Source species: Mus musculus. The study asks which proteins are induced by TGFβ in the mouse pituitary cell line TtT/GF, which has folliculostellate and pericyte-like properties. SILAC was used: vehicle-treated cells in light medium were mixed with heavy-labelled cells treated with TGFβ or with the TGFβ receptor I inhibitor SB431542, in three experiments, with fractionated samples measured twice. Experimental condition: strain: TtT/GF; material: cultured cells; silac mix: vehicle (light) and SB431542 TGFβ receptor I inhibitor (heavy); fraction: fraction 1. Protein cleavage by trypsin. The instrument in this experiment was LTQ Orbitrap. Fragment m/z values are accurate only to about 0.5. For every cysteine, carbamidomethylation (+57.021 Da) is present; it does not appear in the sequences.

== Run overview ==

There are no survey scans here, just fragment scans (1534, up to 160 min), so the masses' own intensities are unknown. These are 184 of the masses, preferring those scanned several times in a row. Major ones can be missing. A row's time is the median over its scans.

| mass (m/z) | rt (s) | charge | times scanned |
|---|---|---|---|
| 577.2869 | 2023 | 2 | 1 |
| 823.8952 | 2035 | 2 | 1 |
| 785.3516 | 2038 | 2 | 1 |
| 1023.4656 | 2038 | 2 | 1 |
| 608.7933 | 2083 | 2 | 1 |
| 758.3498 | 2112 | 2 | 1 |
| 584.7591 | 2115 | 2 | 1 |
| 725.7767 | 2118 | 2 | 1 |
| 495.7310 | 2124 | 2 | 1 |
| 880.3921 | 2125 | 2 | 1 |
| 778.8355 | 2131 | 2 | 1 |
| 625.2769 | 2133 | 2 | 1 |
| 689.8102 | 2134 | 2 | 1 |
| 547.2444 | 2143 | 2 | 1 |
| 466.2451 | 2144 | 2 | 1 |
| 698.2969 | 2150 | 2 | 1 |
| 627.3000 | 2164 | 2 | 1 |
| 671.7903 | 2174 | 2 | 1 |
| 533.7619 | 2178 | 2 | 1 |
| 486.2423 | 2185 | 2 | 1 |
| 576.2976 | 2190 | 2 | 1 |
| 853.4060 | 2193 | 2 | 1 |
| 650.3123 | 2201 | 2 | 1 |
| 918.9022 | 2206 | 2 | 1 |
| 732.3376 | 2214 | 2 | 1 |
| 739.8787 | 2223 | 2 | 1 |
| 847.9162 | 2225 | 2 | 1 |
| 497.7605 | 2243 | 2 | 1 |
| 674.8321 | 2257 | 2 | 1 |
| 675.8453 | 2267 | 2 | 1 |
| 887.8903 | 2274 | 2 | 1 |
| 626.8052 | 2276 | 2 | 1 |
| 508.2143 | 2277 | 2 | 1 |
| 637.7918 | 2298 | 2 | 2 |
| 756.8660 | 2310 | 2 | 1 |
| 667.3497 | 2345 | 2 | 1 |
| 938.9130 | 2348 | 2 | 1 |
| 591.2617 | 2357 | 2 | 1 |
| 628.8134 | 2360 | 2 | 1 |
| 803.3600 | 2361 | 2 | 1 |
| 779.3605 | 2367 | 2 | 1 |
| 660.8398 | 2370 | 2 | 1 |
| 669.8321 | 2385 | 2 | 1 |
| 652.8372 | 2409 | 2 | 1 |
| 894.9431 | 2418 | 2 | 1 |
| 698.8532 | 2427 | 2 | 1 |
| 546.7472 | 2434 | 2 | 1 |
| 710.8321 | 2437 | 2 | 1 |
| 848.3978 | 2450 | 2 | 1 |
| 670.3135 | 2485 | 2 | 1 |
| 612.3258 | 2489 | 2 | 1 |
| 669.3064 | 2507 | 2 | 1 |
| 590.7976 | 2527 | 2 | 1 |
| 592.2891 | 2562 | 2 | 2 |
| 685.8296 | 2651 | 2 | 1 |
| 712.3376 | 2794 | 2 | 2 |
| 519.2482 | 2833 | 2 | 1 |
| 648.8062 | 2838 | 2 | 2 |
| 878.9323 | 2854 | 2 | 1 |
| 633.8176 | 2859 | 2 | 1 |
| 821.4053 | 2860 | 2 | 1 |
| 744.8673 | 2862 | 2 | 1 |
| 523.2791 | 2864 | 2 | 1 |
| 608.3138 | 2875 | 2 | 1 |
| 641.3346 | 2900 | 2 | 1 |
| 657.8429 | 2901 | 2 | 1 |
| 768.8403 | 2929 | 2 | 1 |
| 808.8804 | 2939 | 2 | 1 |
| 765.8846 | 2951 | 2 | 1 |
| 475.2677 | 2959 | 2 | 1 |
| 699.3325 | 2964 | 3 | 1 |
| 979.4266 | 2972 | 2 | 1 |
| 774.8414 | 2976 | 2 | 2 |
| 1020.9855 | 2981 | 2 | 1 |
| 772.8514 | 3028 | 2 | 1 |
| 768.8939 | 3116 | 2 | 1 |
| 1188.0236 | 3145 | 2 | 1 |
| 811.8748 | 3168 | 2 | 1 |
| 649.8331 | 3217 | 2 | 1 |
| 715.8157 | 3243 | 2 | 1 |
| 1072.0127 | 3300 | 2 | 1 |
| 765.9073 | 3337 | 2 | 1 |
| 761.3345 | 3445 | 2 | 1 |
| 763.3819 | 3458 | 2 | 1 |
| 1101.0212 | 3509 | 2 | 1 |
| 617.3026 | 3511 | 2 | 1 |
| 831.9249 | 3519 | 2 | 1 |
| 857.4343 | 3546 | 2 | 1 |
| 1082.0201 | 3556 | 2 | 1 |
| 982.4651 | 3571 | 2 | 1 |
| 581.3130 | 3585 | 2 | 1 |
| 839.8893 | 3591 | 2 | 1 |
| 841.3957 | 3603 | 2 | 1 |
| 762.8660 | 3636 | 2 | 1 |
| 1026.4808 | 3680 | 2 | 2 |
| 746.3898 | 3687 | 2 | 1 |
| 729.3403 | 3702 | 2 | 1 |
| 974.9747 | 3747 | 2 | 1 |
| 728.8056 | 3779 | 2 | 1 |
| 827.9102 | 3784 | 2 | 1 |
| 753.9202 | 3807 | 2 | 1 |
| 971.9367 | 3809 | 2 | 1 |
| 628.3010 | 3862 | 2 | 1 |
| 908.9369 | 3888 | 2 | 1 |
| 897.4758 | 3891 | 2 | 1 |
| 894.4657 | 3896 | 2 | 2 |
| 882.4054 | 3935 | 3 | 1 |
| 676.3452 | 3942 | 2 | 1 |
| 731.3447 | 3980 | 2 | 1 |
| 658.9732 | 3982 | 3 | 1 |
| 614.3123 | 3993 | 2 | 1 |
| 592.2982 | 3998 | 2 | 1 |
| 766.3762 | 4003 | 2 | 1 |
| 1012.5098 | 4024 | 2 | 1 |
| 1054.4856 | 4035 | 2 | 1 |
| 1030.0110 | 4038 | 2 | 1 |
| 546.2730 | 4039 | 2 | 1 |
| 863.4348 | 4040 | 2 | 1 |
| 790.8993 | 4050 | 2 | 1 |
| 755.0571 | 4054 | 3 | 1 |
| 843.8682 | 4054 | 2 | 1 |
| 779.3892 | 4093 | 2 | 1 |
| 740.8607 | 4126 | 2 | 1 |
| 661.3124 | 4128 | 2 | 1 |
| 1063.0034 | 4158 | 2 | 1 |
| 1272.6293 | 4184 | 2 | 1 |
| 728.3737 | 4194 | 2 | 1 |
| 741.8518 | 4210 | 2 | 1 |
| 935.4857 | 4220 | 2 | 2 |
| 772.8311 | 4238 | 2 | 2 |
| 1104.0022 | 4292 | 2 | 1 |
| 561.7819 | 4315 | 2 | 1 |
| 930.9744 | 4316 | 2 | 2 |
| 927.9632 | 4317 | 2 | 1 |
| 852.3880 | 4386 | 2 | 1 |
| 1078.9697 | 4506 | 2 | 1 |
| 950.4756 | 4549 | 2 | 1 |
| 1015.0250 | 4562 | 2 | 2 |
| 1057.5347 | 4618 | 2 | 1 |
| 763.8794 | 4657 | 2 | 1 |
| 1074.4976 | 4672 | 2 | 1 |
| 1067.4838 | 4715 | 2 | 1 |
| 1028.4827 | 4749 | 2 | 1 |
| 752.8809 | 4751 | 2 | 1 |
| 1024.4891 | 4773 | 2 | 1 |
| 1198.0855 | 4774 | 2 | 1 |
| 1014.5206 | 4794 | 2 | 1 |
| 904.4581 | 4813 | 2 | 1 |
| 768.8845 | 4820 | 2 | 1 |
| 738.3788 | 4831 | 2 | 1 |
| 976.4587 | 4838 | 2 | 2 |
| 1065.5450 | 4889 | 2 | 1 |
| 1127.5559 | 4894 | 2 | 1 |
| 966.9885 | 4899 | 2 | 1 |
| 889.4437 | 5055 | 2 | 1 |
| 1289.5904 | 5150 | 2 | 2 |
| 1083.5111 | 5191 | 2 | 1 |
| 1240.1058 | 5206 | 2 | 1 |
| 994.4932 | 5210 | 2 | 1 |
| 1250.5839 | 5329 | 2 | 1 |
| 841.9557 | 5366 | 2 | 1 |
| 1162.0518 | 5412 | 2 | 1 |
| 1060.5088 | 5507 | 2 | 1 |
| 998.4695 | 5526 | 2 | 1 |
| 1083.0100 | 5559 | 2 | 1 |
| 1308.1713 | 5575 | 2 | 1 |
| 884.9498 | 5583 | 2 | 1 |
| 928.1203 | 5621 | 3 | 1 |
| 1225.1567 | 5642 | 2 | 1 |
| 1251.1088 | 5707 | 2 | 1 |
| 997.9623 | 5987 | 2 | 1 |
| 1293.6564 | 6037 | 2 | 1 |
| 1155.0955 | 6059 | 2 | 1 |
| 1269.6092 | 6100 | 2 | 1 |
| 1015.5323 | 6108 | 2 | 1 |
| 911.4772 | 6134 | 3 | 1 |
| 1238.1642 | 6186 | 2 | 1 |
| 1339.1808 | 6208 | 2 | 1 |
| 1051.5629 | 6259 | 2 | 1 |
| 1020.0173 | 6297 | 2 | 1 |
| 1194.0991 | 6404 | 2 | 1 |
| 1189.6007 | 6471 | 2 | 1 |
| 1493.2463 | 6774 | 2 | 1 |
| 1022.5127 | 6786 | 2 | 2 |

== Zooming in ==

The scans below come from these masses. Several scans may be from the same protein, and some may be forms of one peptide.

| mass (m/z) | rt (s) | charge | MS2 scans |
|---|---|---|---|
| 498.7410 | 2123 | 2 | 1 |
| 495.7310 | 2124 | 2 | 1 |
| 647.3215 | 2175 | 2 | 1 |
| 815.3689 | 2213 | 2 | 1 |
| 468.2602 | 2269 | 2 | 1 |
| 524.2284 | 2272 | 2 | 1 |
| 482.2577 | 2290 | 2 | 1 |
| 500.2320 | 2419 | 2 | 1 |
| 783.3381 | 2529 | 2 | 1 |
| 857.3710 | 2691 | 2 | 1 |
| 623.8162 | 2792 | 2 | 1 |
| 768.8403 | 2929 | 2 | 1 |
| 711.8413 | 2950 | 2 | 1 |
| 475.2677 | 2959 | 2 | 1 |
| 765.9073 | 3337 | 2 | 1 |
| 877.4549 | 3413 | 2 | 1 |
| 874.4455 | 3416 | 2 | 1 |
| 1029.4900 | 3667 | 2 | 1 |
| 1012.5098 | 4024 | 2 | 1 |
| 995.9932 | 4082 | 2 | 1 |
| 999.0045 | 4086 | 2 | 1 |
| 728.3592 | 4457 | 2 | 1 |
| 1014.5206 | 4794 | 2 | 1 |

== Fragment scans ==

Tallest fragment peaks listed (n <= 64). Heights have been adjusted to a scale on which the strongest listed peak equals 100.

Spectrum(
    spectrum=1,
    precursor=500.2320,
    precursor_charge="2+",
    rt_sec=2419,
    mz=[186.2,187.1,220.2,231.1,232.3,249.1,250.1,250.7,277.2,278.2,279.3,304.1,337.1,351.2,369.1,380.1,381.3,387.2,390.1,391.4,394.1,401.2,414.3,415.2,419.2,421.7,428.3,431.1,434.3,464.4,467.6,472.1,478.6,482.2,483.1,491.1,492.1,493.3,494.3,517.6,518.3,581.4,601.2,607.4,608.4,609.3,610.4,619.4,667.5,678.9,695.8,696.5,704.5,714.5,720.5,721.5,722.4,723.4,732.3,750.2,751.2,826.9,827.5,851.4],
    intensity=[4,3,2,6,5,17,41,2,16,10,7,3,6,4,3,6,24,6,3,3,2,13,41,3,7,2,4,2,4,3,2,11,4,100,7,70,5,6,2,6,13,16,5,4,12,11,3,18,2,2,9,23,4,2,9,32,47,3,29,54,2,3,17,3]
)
Top candidate: GDMDVTMPK(+6)
Est. probability: 99%
Ions assigned:
250.1: y2+
304.1: b3+
381.3: y3+
401.2: b4-H2O+
414.3: y7++
419.2: b4+
464.4: y4-H2O+
472.1: y8++
482.2: y4+
483.1: y4+ isotope
491.1: prec-H2O++
518.3: b5+
581.4: y5+
601.2: b6-H2O+
619.4: b6+
696.5: y6+
732.3: b7-H2O+
750.2: b7+
751.2: b7+ isotope
827.5: y7+

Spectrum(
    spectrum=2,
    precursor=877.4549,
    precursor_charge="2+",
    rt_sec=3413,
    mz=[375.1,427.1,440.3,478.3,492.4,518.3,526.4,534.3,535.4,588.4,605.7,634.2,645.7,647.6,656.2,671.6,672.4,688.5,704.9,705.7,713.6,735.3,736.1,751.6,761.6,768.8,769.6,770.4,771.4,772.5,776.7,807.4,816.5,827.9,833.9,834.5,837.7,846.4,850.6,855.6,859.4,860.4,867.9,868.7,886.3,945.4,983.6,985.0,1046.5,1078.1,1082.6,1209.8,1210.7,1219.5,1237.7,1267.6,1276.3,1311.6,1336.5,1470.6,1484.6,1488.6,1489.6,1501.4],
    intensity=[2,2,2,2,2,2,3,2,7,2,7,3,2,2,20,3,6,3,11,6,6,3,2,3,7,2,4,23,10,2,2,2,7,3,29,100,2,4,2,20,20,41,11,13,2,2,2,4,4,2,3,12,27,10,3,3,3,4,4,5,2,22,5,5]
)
Top candidate: VDIDTPQVDVHGPDLK(+6)
Est. probability: 99%
Ions assigned:
478.3: y4+
518.3: y5-NH3+
526.4: b5-H2O+
535.4: y5+
656.2: y12++
672.4: y6+
704.9: y13-H2O++
770.4: y14++
827.9: y15++
850.6: b8-H2O+
868.7: prec-H2O++
983.6: b9+
1082.6: b10+
1210.7: y11+
1219.5: b11+
1311.6: y12+
1470.6: b14-H2O+
1488.6: b14+
1489.6: b14+ isotope

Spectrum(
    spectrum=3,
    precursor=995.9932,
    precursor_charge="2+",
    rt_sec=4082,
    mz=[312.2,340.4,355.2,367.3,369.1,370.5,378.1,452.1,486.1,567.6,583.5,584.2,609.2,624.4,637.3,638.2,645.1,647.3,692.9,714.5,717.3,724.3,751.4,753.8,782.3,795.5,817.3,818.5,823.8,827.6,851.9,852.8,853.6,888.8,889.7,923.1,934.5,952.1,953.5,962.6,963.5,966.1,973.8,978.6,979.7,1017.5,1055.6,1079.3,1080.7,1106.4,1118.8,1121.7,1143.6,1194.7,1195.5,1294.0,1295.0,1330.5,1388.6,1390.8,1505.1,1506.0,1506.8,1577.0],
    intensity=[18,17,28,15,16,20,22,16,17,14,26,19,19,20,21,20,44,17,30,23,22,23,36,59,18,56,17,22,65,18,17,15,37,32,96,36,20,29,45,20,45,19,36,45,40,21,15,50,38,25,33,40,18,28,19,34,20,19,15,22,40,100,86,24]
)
Top candidate: VDISAPDVDVQGPDWHLK
Est. probability: 99%
Ions assigned:
583.5: y4+ or b6+
753.8: y13++
795.5: y6+
923.1: b17++
962.6: y8-H2O+
1121.7: b11-H2O+
1194.7: y10+
1294.0: y11+
1295.0: y11+ isotope
1390.8: b14-H2O+ or y12-H2O+
1506.0: y13+
1506.8: y13+ isotope
1577.0: y14+

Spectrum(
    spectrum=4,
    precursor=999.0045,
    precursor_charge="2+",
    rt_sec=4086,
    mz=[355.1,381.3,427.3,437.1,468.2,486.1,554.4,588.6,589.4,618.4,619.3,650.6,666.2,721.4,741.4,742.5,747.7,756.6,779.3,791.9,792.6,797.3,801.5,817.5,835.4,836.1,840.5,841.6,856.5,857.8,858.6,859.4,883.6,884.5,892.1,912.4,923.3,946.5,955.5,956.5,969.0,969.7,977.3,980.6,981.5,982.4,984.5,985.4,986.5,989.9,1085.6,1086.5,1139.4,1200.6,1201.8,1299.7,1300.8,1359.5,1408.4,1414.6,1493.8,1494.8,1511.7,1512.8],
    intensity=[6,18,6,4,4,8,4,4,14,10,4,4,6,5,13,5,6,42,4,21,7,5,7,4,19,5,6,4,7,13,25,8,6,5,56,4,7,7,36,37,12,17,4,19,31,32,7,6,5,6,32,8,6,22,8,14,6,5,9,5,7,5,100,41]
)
Against scan 3, the neutral mass is about 6.02 Da heavier. Shifted by that mass, divided by the ion's charge: that scan's y6+ to 801.5, y10+ to 1200.6, y11+ to 1299.7, y13+ to 1511.7, y13++ to 756.6.
Top candidate: VDISAPDVDVQGPDWHLK(+6)
Est. probability: 99%
Ions assigned:
468.2: b5-H2O+
486.1: b5+
589.4: y4+
756.6: y13++
779.3: b8-H2O+
791.9: y14++
797.3: b8+
801.5: y6+
835.4: y15++
840.5: y7-H2O+
858.6: y7+
859.4: y7+ isotope
892.1: y16++
912.4: b9+
1085.6: y9+
1086.5: y9+ isotope
1139.4: b11+
1200.6: y10+
1201.8: y10+ isotope
1299.7: y11+
1300.8: y11+ isotope
1408.4: b14+
1493.8: y13-H2O+
1511.7: y13+
1512.8: y13+ isotope

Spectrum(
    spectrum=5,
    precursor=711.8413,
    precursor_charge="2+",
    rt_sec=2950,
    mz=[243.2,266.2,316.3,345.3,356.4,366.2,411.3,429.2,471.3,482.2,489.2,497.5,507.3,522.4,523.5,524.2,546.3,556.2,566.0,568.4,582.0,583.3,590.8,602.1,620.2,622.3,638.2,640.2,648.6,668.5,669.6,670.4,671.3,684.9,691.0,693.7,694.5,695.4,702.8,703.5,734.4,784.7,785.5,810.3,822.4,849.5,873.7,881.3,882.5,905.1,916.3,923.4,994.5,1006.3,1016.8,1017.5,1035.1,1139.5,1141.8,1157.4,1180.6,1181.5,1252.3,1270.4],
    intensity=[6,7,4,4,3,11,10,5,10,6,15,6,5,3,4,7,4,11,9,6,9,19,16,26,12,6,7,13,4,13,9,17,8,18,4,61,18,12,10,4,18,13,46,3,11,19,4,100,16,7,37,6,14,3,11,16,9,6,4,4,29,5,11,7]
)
Top candidate: EIYTMDSTTDIK(+6)
Est. probability: 99%
Ions assigned:
243.2: b2+
266.2: y2+
482.2: y4+
489.2: b4-H2O+
507.3: b4+
582.0: y10-H2O++
583.3: y5+
590.8: y10++
620.2: b5-H2O+
638.2: b5+
670.4: y6+
671.3: y6+ isotope
702.8: prec-H2O++
785.5: y7+
822.4: b7-H2O+
916.3: y8+
923.4: b8-H2O+
1017.5: y9+
1139.5: b10-H2O+
1157.4: b10+
1180.6: y10+
1181.5: y10+ isotope

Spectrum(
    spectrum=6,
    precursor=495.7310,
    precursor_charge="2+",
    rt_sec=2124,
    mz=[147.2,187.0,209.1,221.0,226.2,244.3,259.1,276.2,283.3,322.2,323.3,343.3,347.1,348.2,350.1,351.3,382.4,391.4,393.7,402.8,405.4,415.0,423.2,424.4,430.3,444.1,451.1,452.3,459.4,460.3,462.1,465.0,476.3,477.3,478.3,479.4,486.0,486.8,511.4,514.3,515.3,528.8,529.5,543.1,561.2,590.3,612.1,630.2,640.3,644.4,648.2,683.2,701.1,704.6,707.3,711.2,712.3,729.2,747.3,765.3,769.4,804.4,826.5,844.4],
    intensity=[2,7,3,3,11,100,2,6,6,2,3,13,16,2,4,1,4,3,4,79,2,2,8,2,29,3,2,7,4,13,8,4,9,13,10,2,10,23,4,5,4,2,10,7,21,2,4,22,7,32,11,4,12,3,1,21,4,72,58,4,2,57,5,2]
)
Top candidate: ADCDVSVPK
Est. probability: 99%
Ions assigned:
147.2: y1+
187.0: b2+
226.2: y2-H2O+
244.3: y2+
343.3: y3+
347.1: b3+
402.8: y7++
430.3: y4+
444.1: b4-H2O+
460.3: y8++
462.1: b4+
486.8: prec-H2O++
511.4: y5-H2O+
529.5: y5+
543.1: b5-H2O+
561.2: b5+
630.2: b6-H2O+
644.4: y6+
648.2: b6+
729.2: b7-H2O+
747.3: b7+
804.4: y7+
826.5: b8-H2O+
844.4: b8+

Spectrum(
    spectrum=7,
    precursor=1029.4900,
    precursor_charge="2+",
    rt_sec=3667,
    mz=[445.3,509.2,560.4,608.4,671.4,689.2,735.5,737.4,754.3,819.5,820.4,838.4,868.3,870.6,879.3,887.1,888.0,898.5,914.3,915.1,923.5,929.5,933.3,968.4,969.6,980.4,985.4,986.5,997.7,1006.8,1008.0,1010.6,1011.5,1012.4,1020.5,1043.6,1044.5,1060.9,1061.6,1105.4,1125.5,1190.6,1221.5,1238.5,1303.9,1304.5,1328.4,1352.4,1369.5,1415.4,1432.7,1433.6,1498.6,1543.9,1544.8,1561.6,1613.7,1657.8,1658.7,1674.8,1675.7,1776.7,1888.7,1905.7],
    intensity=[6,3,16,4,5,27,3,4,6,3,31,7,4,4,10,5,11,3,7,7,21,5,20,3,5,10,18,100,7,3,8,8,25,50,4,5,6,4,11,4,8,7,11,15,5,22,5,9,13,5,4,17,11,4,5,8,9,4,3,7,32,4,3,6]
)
Top candidate: VLAVNQENEQLMEDYEK(+6)
Est. probability: 99%
Ions assigned:
445.3: y3+
560.4: y4+
608.4: b6-NH3+
689.2: y5+
737.4: b7-NH3+
754.3: b7+
820.4: y6+
838.4: y13++
868.3: b8+
888.0: y14++
923.5: y15++
933.3: y7+
980.4: b9-NH3+
1020.5: prec-H2O++
1043.6: y8-H2O+
1044.5: y8-NH3+
1061.6: y8+
1125.5: b10+
1190.6: y9+
1221.5: b11-NH3+
1238.5: b11+
1304.5: y10+
1352.4: b12-NH3+
1369.5: b12+
1415.4: y11-H2O+
1433.6: y11+
1498.6: b13+
1561.6: y12+
1613.7: b14+
1657.8: y13-H2O+
1675.7: y13+
1776.7: b15+
1888.7: b16-NH3+
1905.7: b16+

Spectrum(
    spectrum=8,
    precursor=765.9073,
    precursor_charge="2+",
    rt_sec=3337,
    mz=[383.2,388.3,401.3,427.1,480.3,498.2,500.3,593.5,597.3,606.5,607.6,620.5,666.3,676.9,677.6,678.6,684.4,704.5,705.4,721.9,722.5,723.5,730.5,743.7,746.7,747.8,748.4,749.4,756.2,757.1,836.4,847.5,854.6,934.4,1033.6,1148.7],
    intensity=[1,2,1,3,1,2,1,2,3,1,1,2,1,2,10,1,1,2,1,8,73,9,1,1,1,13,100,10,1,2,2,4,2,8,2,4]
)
Top candidate: APDVDVSVAGPDAALK(+6)
Est. probability: 99%
Ions assigned:
597.3: b6+
620.5: y6+
677.6: y7+
678.6: y7+ isotope
748.4: y8+
749.4: y8+ isotope
847.5: y9+
854.6: b9+
934.4: y10+
1148.7: y12+

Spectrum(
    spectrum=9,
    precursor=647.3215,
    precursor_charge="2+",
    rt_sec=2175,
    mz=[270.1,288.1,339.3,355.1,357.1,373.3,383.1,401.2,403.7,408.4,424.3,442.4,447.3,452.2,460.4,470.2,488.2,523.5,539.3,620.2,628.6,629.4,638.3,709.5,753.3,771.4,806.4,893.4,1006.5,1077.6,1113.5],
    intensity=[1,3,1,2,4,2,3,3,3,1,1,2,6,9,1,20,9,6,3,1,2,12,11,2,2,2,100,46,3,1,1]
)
Top candidate: ESALSPGEDVQR(+6)
Est. probability: 99%
Ions assigned:
270.1: b3-H2O+
288.1: b3+
373.3: a4+
383.1: b4-H2O+
401.2: b4+
403.7: y7++
408.4: y3+
447.3: y8++
470.2: b5-H2O+
488.2: b5+
523.5: y4+
539.3: y10++
638.3: prec-H2O++
709.5: y6+
753.3: b8-H2O+
771.4: b8+
806.4: y7+
893.4: y8+
1006.5: y9+
1113.5: b11+

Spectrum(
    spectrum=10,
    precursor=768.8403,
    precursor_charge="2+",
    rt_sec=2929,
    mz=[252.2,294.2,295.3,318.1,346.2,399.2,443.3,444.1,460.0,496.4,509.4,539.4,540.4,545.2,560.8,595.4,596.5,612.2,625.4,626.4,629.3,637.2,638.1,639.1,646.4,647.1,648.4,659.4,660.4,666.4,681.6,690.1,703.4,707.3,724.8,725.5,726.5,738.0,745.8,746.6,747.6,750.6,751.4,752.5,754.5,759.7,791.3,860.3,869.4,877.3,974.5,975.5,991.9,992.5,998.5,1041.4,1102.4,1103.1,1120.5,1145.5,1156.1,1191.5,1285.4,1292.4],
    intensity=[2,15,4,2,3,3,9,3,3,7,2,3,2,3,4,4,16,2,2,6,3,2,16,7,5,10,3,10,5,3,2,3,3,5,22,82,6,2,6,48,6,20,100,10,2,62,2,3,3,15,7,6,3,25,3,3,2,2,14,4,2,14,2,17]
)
Top candidate: MLTAQDMSYDEAR(+6)
Est. probability: 99%
Ions assigned:
252.2: y2+
318.1: a3+
346.2: b3+
399.2: b4-H2O+
496.4: y4+
545.2: b5+
560.8: y9++
596.5: y10++
638.1: y11-H2O++
647.1: y11++
659.4: y5+
703.4: y12++
746.6: y6+
747.6: y6+ isotope
759.7: prec-H2O++
791.3: b7+
877.3: y7+
974.5: y8-H2O+
992.5: y8+
1041.4: b9+
1102.4: y9-H2O+
1120.5: y9+
1191.5: y10+
1292.4: y11+

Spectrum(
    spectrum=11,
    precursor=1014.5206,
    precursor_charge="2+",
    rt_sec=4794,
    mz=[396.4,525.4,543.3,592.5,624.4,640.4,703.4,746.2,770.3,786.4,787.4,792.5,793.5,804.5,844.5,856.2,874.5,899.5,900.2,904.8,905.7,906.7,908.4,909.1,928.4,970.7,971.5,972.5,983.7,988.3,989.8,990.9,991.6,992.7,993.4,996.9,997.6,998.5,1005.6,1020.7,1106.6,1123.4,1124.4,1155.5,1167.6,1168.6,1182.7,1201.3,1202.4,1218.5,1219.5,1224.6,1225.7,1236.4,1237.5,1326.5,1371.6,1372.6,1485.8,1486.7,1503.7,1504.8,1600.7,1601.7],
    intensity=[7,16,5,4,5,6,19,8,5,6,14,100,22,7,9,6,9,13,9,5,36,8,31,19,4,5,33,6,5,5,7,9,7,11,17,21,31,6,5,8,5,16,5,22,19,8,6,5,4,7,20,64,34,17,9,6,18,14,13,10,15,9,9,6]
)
Top candidate: LVSQDNFGFDLPAVEAATK(+6)
Est. probability: 99%
Ions assigned:
396.4: y4+
525.4: y5+
543.3: b5+
624.4: y6+
640.4: b6-NH3+
786.4: b7-H2O+
787.4: b7-NH3+
792.5: y8+
793.5: y8+ isotope
804.5: b7+
844.5: b8-NH3+
899.5: y17-H2O++
905.7: y9+
906.7: y9+ isotope
908.4: y17++
991.6: b9-NH3+
1005.6: prec-H2O++
1020.7: y10+
1106.6: b10-NH3+
1123.4: b10+
1124.4: b10+ isotope
1167.6: y11+
1168.6: y11+ isotope
1218.5: b11-H2O+
1219.5: b11-NH3+
1224.6: y12+
1225.7: y12+ isotope
1236.4: b11+
1237.5: b11+ isotope
1371.6: y13+
1372.6: y13+ isotope
1485.8: y14+
1503.7: b14+
1504.8: b14+ isotope
1600.7: y15+
1601.7: y15+ isotope

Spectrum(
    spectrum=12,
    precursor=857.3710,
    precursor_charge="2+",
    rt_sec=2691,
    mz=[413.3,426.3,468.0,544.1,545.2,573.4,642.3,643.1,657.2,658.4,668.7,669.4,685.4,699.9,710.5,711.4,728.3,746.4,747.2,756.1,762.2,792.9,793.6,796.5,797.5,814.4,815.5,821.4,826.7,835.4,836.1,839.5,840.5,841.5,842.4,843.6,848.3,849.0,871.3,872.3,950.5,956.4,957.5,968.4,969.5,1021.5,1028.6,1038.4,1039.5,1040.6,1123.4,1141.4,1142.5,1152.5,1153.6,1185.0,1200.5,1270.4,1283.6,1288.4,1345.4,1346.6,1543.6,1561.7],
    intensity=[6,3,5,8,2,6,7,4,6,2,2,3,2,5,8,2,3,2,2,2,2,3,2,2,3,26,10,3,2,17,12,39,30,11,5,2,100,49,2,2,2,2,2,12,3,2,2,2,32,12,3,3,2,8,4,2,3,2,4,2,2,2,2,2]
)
Top candidate: EGEDMIAEEHFGSEK(+6)
Est. probability: 99%
Ions assigned:
426.3: y4+
544.1: b5-H2O+
545.2: b5-H2O+ isotope
573.4: y5+
642.3: y11++
657.2: b6-H2O+
658.4: b6-H2O+ isotope
699.9: y12++
710.5: y6+
711.4: y6+ isotope
728.3: b7-H2O+
792.9: y14++
821.4: y7-H2O+
839.5: y7+
848.3: prec-H2O++
968.4: y8+
969.5: y8+ isotope
1021.5: y9-H2O+
1039.5: y9+
1040.6: y9+ isotope
1123.4: b10-H2O+
1141.4: b10+
1142.5: b10+ isotope
1152.5: y10+
1153.6: y10+ isotope
1283.6: y11+
1543.6: b14-H2O+
1561.7: b14+

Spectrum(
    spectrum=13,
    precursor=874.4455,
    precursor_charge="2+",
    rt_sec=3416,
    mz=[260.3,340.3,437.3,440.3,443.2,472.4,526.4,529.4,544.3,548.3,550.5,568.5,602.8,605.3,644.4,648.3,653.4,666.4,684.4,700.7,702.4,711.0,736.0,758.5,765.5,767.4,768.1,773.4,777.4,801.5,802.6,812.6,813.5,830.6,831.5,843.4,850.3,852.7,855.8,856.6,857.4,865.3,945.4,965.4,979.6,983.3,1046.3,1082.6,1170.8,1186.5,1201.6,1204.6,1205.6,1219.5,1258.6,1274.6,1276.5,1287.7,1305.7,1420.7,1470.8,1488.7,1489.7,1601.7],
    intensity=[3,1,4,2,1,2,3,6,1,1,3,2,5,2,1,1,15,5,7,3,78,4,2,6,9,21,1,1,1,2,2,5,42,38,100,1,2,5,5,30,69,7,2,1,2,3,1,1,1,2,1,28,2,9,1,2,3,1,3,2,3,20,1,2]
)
Relative to scan 2, this peptide measures about 6.02 Da lighter. The peaks in common include that scan's b9+, b10+, b11+ and b14+. Moved by the same mass, divided by the ion's charge: that scan's y5+ to 529.4, y6+ to 666.4, y11+ to 1204.6, y12+ to 1305.7, y12++ to 653.4.
Top candidate: VDIDTPQVDVHGPDLK
Est. probability: 99%
Ions assigned:
260.3: y2+
526.4: b5-H2O+
529.4: y5+
602.8: y11++
653.4: y12++
666.4: y6+
711.0: y13++
758.5: y14-H2O++
765.5: y7+
767.4: y14++
979.6: y9+
983.3: b9+
1082.6: b10+
1186.5: y11-H2O+
1204.6: y11+
1205.6: y11+ isotope
1219.5: b11+
1276.5: b12+
1305.7: y12+
1420.7: y13+
1470.8: b14-H2O+
1488.7: b14+
1489.7: b14+ isotope

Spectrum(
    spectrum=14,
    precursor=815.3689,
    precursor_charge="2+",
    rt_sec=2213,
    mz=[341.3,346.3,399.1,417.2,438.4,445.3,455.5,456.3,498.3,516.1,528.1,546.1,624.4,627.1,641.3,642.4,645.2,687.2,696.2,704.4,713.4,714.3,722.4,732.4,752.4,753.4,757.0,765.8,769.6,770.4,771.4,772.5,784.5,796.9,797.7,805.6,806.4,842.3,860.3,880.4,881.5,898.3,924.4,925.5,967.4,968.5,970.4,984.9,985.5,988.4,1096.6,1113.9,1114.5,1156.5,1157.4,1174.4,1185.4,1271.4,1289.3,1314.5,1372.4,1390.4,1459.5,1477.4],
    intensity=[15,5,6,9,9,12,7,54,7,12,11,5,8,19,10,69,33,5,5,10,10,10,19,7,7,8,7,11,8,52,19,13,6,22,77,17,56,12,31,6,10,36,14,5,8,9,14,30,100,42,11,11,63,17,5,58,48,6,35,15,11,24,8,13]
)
Top candidate: VSEEAESQQWDTSK(+6)
Est. probability: 99%
Ions assigned:
341.3: y3+
417.2: a4+
445.3: b4+
456.3: y4+
498.3: b5-H2O+
516.1: b5+
624.4: y5-H2O+
627.1: b6-H2O+
642.4: y5+
645.2: b6+
713.4: y12-H2O++
714.3: b7-H2O+
722.4: y12++
732.4: b7+
752.4: y6-H2O+
753.4: y6-NH3+
765.8: y13++
770.4: y6+
771.4: y6+ isotope
806.4: prec-H2O++
842.3: b8-H2O+
860.3: b8+
880.4: y7-H2O+
898.3: y7+
967.4: y8-H2O+
968.5: y8-NH3+
970.4: b9-H2O+
985.5: y8+
988.4: b9+
1114.5: y9+
1156.5: b10-H2O+
1174.4: b10+
1185.4: y10+
1271.4: b11-H2O+
1289.3: b11+
1314.5: y11+
1372.4: b12-H2O+
1390.4: b12+
1459.5: b13-H2O+
1477.4: b13+

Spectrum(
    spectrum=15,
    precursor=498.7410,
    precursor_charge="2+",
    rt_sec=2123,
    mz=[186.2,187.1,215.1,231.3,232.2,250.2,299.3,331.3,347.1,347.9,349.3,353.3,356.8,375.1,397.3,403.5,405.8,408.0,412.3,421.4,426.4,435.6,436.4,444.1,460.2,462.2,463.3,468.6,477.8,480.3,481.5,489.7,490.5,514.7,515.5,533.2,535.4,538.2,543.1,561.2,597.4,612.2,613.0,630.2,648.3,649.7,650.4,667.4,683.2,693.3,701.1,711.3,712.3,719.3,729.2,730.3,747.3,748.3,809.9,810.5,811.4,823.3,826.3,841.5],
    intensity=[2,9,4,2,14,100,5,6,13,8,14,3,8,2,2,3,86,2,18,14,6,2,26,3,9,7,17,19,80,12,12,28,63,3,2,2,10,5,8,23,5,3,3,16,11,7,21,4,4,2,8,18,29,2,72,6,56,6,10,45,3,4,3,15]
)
Compared with scan 6, this peptide measures about 6.02 Da heavier. Shared peaks include that scan's b2+, b3+, b4+, b5+, b6+ and b7+. Moved by the same mass: scan 6's y2+ to 250.2, y3+ to 349.3, y4+ to 436.4, y5+ to 535.4, y6+ to 650.4.
Top candidate: ADCDVSVPK(+6)
Est. probability: 99%
Ions assigned:
187.1: b2+
232.2: y2-H2O+
250.2: y2+
331.3: y3-H2O+
347.1: b3+
349.3: y3+
405.8: y7++
436.4: y4+
444.1: b4-H2O+
462.2: b4+
463.3: y8++
489.7: prec-H2O++
533.2: a5+
535.4: y5+
543.1: b5-H2O+
561.2: b5+
630.2: b6-H2O+
648.3: b6+
650.4: y6+
747.3: b7+
748.3: b7+ isotope
810.5: y7+
811.4: y7+ isotope

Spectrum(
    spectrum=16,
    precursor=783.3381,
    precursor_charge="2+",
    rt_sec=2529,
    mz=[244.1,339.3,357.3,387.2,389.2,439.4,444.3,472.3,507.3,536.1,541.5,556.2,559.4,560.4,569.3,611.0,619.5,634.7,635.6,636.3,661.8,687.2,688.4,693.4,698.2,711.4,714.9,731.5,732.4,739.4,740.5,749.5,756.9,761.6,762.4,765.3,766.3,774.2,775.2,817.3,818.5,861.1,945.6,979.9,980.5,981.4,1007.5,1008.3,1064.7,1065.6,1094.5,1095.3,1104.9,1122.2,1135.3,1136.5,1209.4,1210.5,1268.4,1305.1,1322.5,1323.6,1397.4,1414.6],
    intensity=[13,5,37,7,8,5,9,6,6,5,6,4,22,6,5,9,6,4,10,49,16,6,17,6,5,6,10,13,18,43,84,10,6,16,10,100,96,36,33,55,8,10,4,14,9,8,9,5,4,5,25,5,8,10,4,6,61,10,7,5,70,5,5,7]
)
Top candidate: NEIDNYEEDYQK(+6)
Est. probability: 99%
Ions assigned:
244.1: b2+
339.3: b3-H2O+
357.3: b3+
444.3: y3+
472.3: b4+
559.4: y4+
560.4: y4+ isotope
569.3: b5-NH3+
661.8: y10++
688.4: y5+
731.5: b6-H2O+
732.4: b6-NH3+
749.5: b6+
774.2: prec-H2O++
817.3: y6+
861.1: b7-NH3+
980.5: y7+
1007.5: b8+
1008.3: b8+ isotope
1094.5: y8+
1095.3: y8+ isotope
1122.2: b9+
1209.4: y9+
1210.5: y9+ isotope
1268.4: b10-NH3+
1322.5: y10+
1323.6: y10+ isotope

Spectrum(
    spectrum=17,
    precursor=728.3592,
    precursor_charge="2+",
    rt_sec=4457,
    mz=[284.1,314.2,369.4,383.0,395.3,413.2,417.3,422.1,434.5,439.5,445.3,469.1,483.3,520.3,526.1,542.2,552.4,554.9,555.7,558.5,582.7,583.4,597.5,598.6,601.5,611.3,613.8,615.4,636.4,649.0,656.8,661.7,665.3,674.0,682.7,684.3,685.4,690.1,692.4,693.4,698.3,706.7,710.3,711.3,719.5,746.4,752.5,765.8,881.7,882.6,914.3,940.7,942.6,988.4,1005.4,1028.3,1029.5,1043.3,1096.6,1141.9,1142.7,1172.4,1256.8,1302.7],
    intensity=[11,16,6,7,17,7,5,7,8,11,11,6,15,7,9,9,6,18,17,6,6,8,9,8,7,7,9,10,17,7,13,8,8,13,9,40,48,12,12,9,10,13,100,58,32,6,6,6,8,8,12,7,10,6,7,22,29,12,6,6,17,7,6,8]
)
Top candidate: LAEISDVWEEMK(+6)
Est. probability: 99%
Ions assigned:
284.1: y2+
314.2: b3+
395.3: y3-H2O+
413.2: y3+
542.2: y4+
611.3: b6-H2O+
636.4: y10++
710.3: b7-H2O+ or y5-H2O+
719.5: prec-H2O++
914.3: b8+
942.6: y7+
1029.5: y8+
1043.3: b9+
1142.7: y9+
1172.4: b10+

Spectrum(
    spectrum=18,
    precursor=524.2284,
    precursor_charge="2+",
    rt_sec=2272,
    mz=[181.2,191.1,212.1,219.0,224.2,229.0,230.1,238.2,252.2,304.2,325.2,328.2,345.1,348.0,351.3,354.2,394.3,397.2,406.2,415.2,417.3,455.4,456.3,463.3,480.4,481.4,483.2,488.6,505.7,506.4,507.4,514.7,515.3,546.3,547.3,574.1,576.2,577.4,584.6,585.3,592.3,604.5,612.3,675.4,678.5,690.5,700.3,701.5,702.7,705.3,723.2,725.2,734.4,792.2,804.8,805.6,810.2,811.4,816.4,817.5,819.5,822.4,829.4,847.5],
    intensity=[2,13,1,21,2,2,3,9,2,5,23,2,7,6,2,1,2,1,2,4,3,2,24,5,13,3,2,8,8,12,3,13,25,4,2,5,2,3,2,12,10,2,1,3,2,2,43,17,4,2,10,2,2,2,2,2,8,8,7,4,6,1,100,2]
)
Top candidate: AFEDEMSGR(+6)
Est. probability: 99%
Ions assigned:
181.2: y1+
191.1: a2+
219.0: b2+
238.2: y2+
325.2: y3+
348.0: b3+
415.2: y7++
456.3: y4+
463.3: b4+
515.3: prec-H2O++
574.1: b5-H2O+
585.3: y5+
592.3: b5+
700.3: y6+
701.5: y6+ isotope
723.2: b6+
810.2: b7+
829.4: y7+

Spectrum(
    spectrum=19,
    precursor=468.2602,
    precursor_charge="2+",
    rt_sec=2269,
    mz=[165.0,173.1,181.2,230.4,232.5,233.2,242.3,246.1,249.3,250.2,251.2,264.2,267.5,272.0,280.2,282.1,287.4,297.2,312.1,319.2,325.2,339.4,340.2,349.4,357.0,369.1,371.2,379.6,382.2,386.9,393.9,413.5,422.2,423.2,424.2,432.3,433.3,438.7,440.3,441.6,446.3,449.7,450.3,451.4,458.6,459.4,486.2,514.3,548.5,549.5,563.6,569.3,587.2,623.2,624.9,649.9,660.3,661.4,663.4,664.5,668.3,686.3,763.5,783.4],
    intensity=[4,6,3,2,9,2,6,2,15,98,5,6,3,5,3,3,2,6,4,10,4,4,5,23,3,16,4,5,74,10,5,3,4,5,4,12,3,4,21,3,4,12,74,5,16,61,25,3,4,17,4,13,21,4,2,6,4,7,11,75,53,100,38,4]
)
Top candidate: GDVDVTVPK(+6)
Est. probability: 99%
Ions assigned:
173.1: b2+
233.2: y2-NH3+
250.2: y2+
349.4: y3+
369.1: b4-H2O+
382.2: y7++
432.3: y4-H2O+
450.3: y4+
451.4: y4+ isotope
459.4: prec-H2O++
486.2: b5+
549.5: y5+
569.3: b6-H2O+
587.2: b6+
664.5: y6+
668.3: b7-H2O+
686.3: b7+
763.5: y7+
783.4: b8+

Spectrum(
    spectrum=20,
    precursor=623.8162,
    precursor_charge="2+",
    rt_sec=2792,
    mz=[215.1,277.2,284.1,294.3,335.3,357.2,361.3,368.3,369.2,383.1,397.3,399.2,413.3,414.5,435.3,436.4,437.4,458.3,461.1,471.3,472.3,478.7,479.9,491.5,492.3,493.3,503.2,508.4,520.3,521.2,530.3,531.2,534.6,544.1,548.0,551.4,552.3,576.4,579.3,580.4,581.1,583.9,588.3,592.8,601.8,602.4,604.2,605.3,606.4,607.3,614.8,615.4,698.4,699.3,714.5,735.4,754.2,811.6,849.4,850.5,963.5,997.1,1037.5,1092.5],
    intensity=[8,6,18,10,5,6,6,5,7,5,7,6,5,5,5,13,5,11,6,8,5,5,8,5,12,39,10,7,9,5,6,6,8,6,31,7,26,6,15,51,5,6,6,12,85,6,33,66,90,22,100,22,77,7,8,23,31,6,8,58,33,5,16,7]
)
Top candidate: GPEIDIEGPEGK(+6)
Est. probability: 99%
Ions assigned:
284.1: b3+
368.3: y7++
369.2: a4+
397.3: b4+
436.4: y4+
437.4: y4+ isotope
493.3: y5+
605.3: y6-NH3+
614.8: prec-H2O++
735.4: y7+
850.5: y8+
963.5: y9+
1037.5: b10+
1092.5: y10+

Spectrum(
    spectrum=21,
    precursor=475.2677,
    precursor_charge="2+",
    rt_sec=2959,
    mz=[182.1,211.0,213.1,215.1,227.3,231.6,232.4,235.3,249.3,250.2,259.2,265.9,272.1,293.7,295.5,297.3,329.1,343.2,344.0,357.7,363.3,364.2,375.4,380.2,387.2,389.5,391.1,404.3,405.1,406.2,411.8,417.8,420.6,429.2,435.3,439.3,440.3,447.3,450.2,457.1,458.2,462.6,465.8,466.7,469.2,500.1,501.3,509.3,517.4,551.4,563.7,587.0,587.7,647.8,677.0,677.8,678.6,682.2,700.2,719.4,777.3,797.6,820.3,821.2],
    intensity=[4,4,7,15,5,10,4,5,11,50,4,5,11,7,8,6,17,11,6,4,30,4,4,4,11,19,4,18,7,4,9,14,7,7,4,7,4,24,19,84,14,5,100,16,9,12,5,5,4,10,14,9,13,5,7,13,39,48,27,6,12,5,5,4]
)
Top candidate: GDVDISLPK(+6)
Est. probability: 99%
Ions assigned:
250.2: y2+
272.1: b3+
363.3: y3+
364.2: y3+ isotope
387.2: b4+
389.5: y7++
450.2: y4+
465.8: prec-H2O++
500.1: b5+
501.3: b5+ isotope
678.6: y6+
682.2: b7-H2O+
700.2: b7+
777.3: y7+

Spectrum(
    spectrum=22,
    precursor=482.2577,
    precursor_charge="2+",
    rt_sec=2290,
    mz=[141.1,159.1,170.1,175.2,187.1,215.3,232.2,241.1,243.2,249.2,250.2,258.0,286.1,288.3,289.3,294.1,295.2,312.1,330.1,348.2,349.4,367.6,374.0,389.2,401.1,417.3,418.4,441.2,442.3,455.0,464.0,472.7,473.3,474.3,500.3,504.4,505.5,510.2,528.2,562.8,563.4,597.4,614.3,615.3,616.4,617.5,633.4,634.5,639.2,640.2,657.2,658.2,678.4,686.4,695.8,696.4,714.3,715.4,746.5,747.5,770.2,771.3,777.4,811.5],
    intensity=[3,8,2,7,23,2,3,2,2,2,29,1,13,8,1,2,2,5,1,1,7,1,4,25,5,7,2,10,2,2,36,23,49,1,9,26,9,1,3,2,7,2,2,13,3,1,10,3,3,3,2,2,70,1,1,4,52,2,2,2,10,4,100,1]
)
Top candidate: GEVDVDVPK(+6)
Est. probability: 99%
Ions assigned:
159.1: a2+
187.1: b2+
232.2: y2-H2O+
250.2: y2+
286.1: b3+
349.4: y3+
389.2: y7++
401.1: b4+
464.0: y4+
473.3: prec-H2O++
500.3: b5+
563.4: y5+
597.4: b6-H2O+
615.3: b6+
616.4: b6+ isotope
678.4: y6+
696.4: b7-H2O+
714.3: b7+
715.4: b7+ isotope
777.4: y7+

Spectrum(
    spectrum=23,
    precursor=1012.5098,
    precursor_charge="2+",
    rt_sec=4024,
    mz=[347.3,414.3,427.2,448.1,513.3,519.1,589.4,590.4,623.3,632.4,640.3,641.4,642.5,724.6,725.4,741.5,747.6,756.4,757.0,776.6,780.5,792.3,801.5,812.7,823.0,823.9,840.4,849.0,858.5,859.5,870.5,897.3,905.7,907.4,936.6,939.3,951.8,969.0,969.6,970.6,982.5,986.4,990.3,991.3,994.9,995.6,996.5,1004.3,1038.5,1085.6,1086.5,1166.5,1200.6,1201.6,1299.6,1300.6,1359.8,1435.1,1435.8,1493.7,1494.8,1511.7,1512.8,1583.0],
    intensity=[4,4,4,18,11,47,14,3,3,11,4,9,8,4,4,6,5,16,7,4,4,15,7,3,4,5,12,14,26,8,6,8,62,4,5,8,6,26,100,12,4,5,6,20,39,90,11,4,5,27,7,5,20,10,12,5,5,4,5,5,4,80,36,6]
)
Top candidate: VDINAPDVDVQGPDWHLK(+6)
Est. probability: 99%
Ions assigned:
414.3: a4+
513.3: b5+
589.4: y4+
590.4: y4+ isotope
641.4: y11-H2O++
725.4: b7+
756.4: y13++
792.3: y14++
801.5: y6+
840.4: y7-H2O+
849.0: y15++
858.5: y7+
859.5: y7+ isotope
905.7: y16++
986.4: y8+
1038.5: b10+
1085.6: y9+
1086.5: y9+ isotope
1166.5: b11+
1200.6: y10+
1201.6: y10+ isotope
1299.6: y11+
1300.6: y11+ isotope
1493.7: y13-H2O+
1511.7: y13+
1512.8: y13+ isotope

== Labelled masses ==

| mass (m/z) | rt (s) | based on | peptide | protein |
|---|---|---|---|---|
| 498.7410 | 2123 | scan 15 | ADCDVSVPK(+6) | Ahnak |
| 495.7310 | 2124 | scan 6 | ADCDVSVPK | Ahnak |
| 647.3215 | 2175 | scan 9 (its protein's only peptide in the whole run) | ESALSPGEDVQR(+6) | Pcolce (rests on one peptide) |
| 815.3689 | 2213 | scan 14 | VSEEAESQQWDTSK(+6) | Sptbn1 |
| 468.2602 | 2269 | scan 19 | GDVDVTVPK(+6) | Ahnak |
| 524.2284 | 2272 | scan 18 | AFEDEMSGR(+6) | Sptbn1 |
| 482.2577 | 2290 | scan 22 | GEVDVDVPK(+6) | Ahnak |
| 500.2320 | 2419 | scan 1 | GDMDVTMPK(+6) | Ahnak |
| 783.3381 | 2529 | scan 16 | NEIDNYEEDYQK(+6) | Sptbn1 |
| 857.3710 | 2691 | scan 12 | EGEDMIAEEHFGSEK(+6) | Sptbn1 |
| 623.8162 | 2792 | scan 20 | GPEIDIEGPEGK(+6) | Ahnak |
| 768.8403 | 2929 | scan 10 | MLTAQDMSYDEAR(+6) | Sptbn1 |
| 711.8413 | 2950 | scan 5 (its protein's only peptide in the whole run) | EIYTMDSTTDIK(+6) | Lamp1 (rests on one peptide) |
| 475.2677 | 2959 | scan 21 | GDVDISLPK(+6) | Ahnak |
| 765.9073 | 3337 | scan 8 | APDVDVSVAGPDAALK(+6) | Ahnak |
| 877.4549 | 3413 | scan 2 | VDIDTPQVDVHGPDLK(+6) | Ahnak |
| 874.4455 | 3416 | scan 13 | VDIDTPQVDVHGPDLK | Ahnak |
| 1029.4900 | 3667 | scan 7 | VLAVNQENEQLMEDYEK(+6) | Actn1 |
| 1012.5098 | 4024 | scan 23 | VDINAPDVDVQGPDWHLK(+6) | Ahnak |
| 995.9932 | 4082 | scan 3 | VDISAPDVDVQGPDWHLK | Ahnak |
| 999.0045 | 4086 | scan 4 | VDISAPDVDVQGPDWHLK(+6) | Ahnak |
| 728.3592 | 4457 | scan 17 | LAEISDVWEEMK(+6) | Sptbn1 |
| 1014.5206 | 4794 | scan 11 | LVSQDNFGFDLPAVEAATK(+6) | Sptbn1 |

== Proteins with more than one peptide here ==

- Scans 1, 2, 3, 4, 6, 8, 13, 15, 19, 20, 21, 22 and 23: 10 peptides of AHNAK nucleoprotein (Ahnak, E9Q616). These scans cover residues 732-747, 1235-1252, 1588-1596, 1781-1789, 2117-2125, 2386-2394, 2453-2461, 2478-2495, 4268-4279 and 4837-4852 of its 5656 residues.
- Scans 10, 11, 12, 14, 16, 17 and 18: 7 peptides of Spectrin beta chain, non-erythrocytic 1 (Sptbn1, Q62261). These scans cover residues 444-462, 682-690, 700-714, 1037-1048, 1109-1120, 1295-1307 and 2109-2122 of its 2363 residues.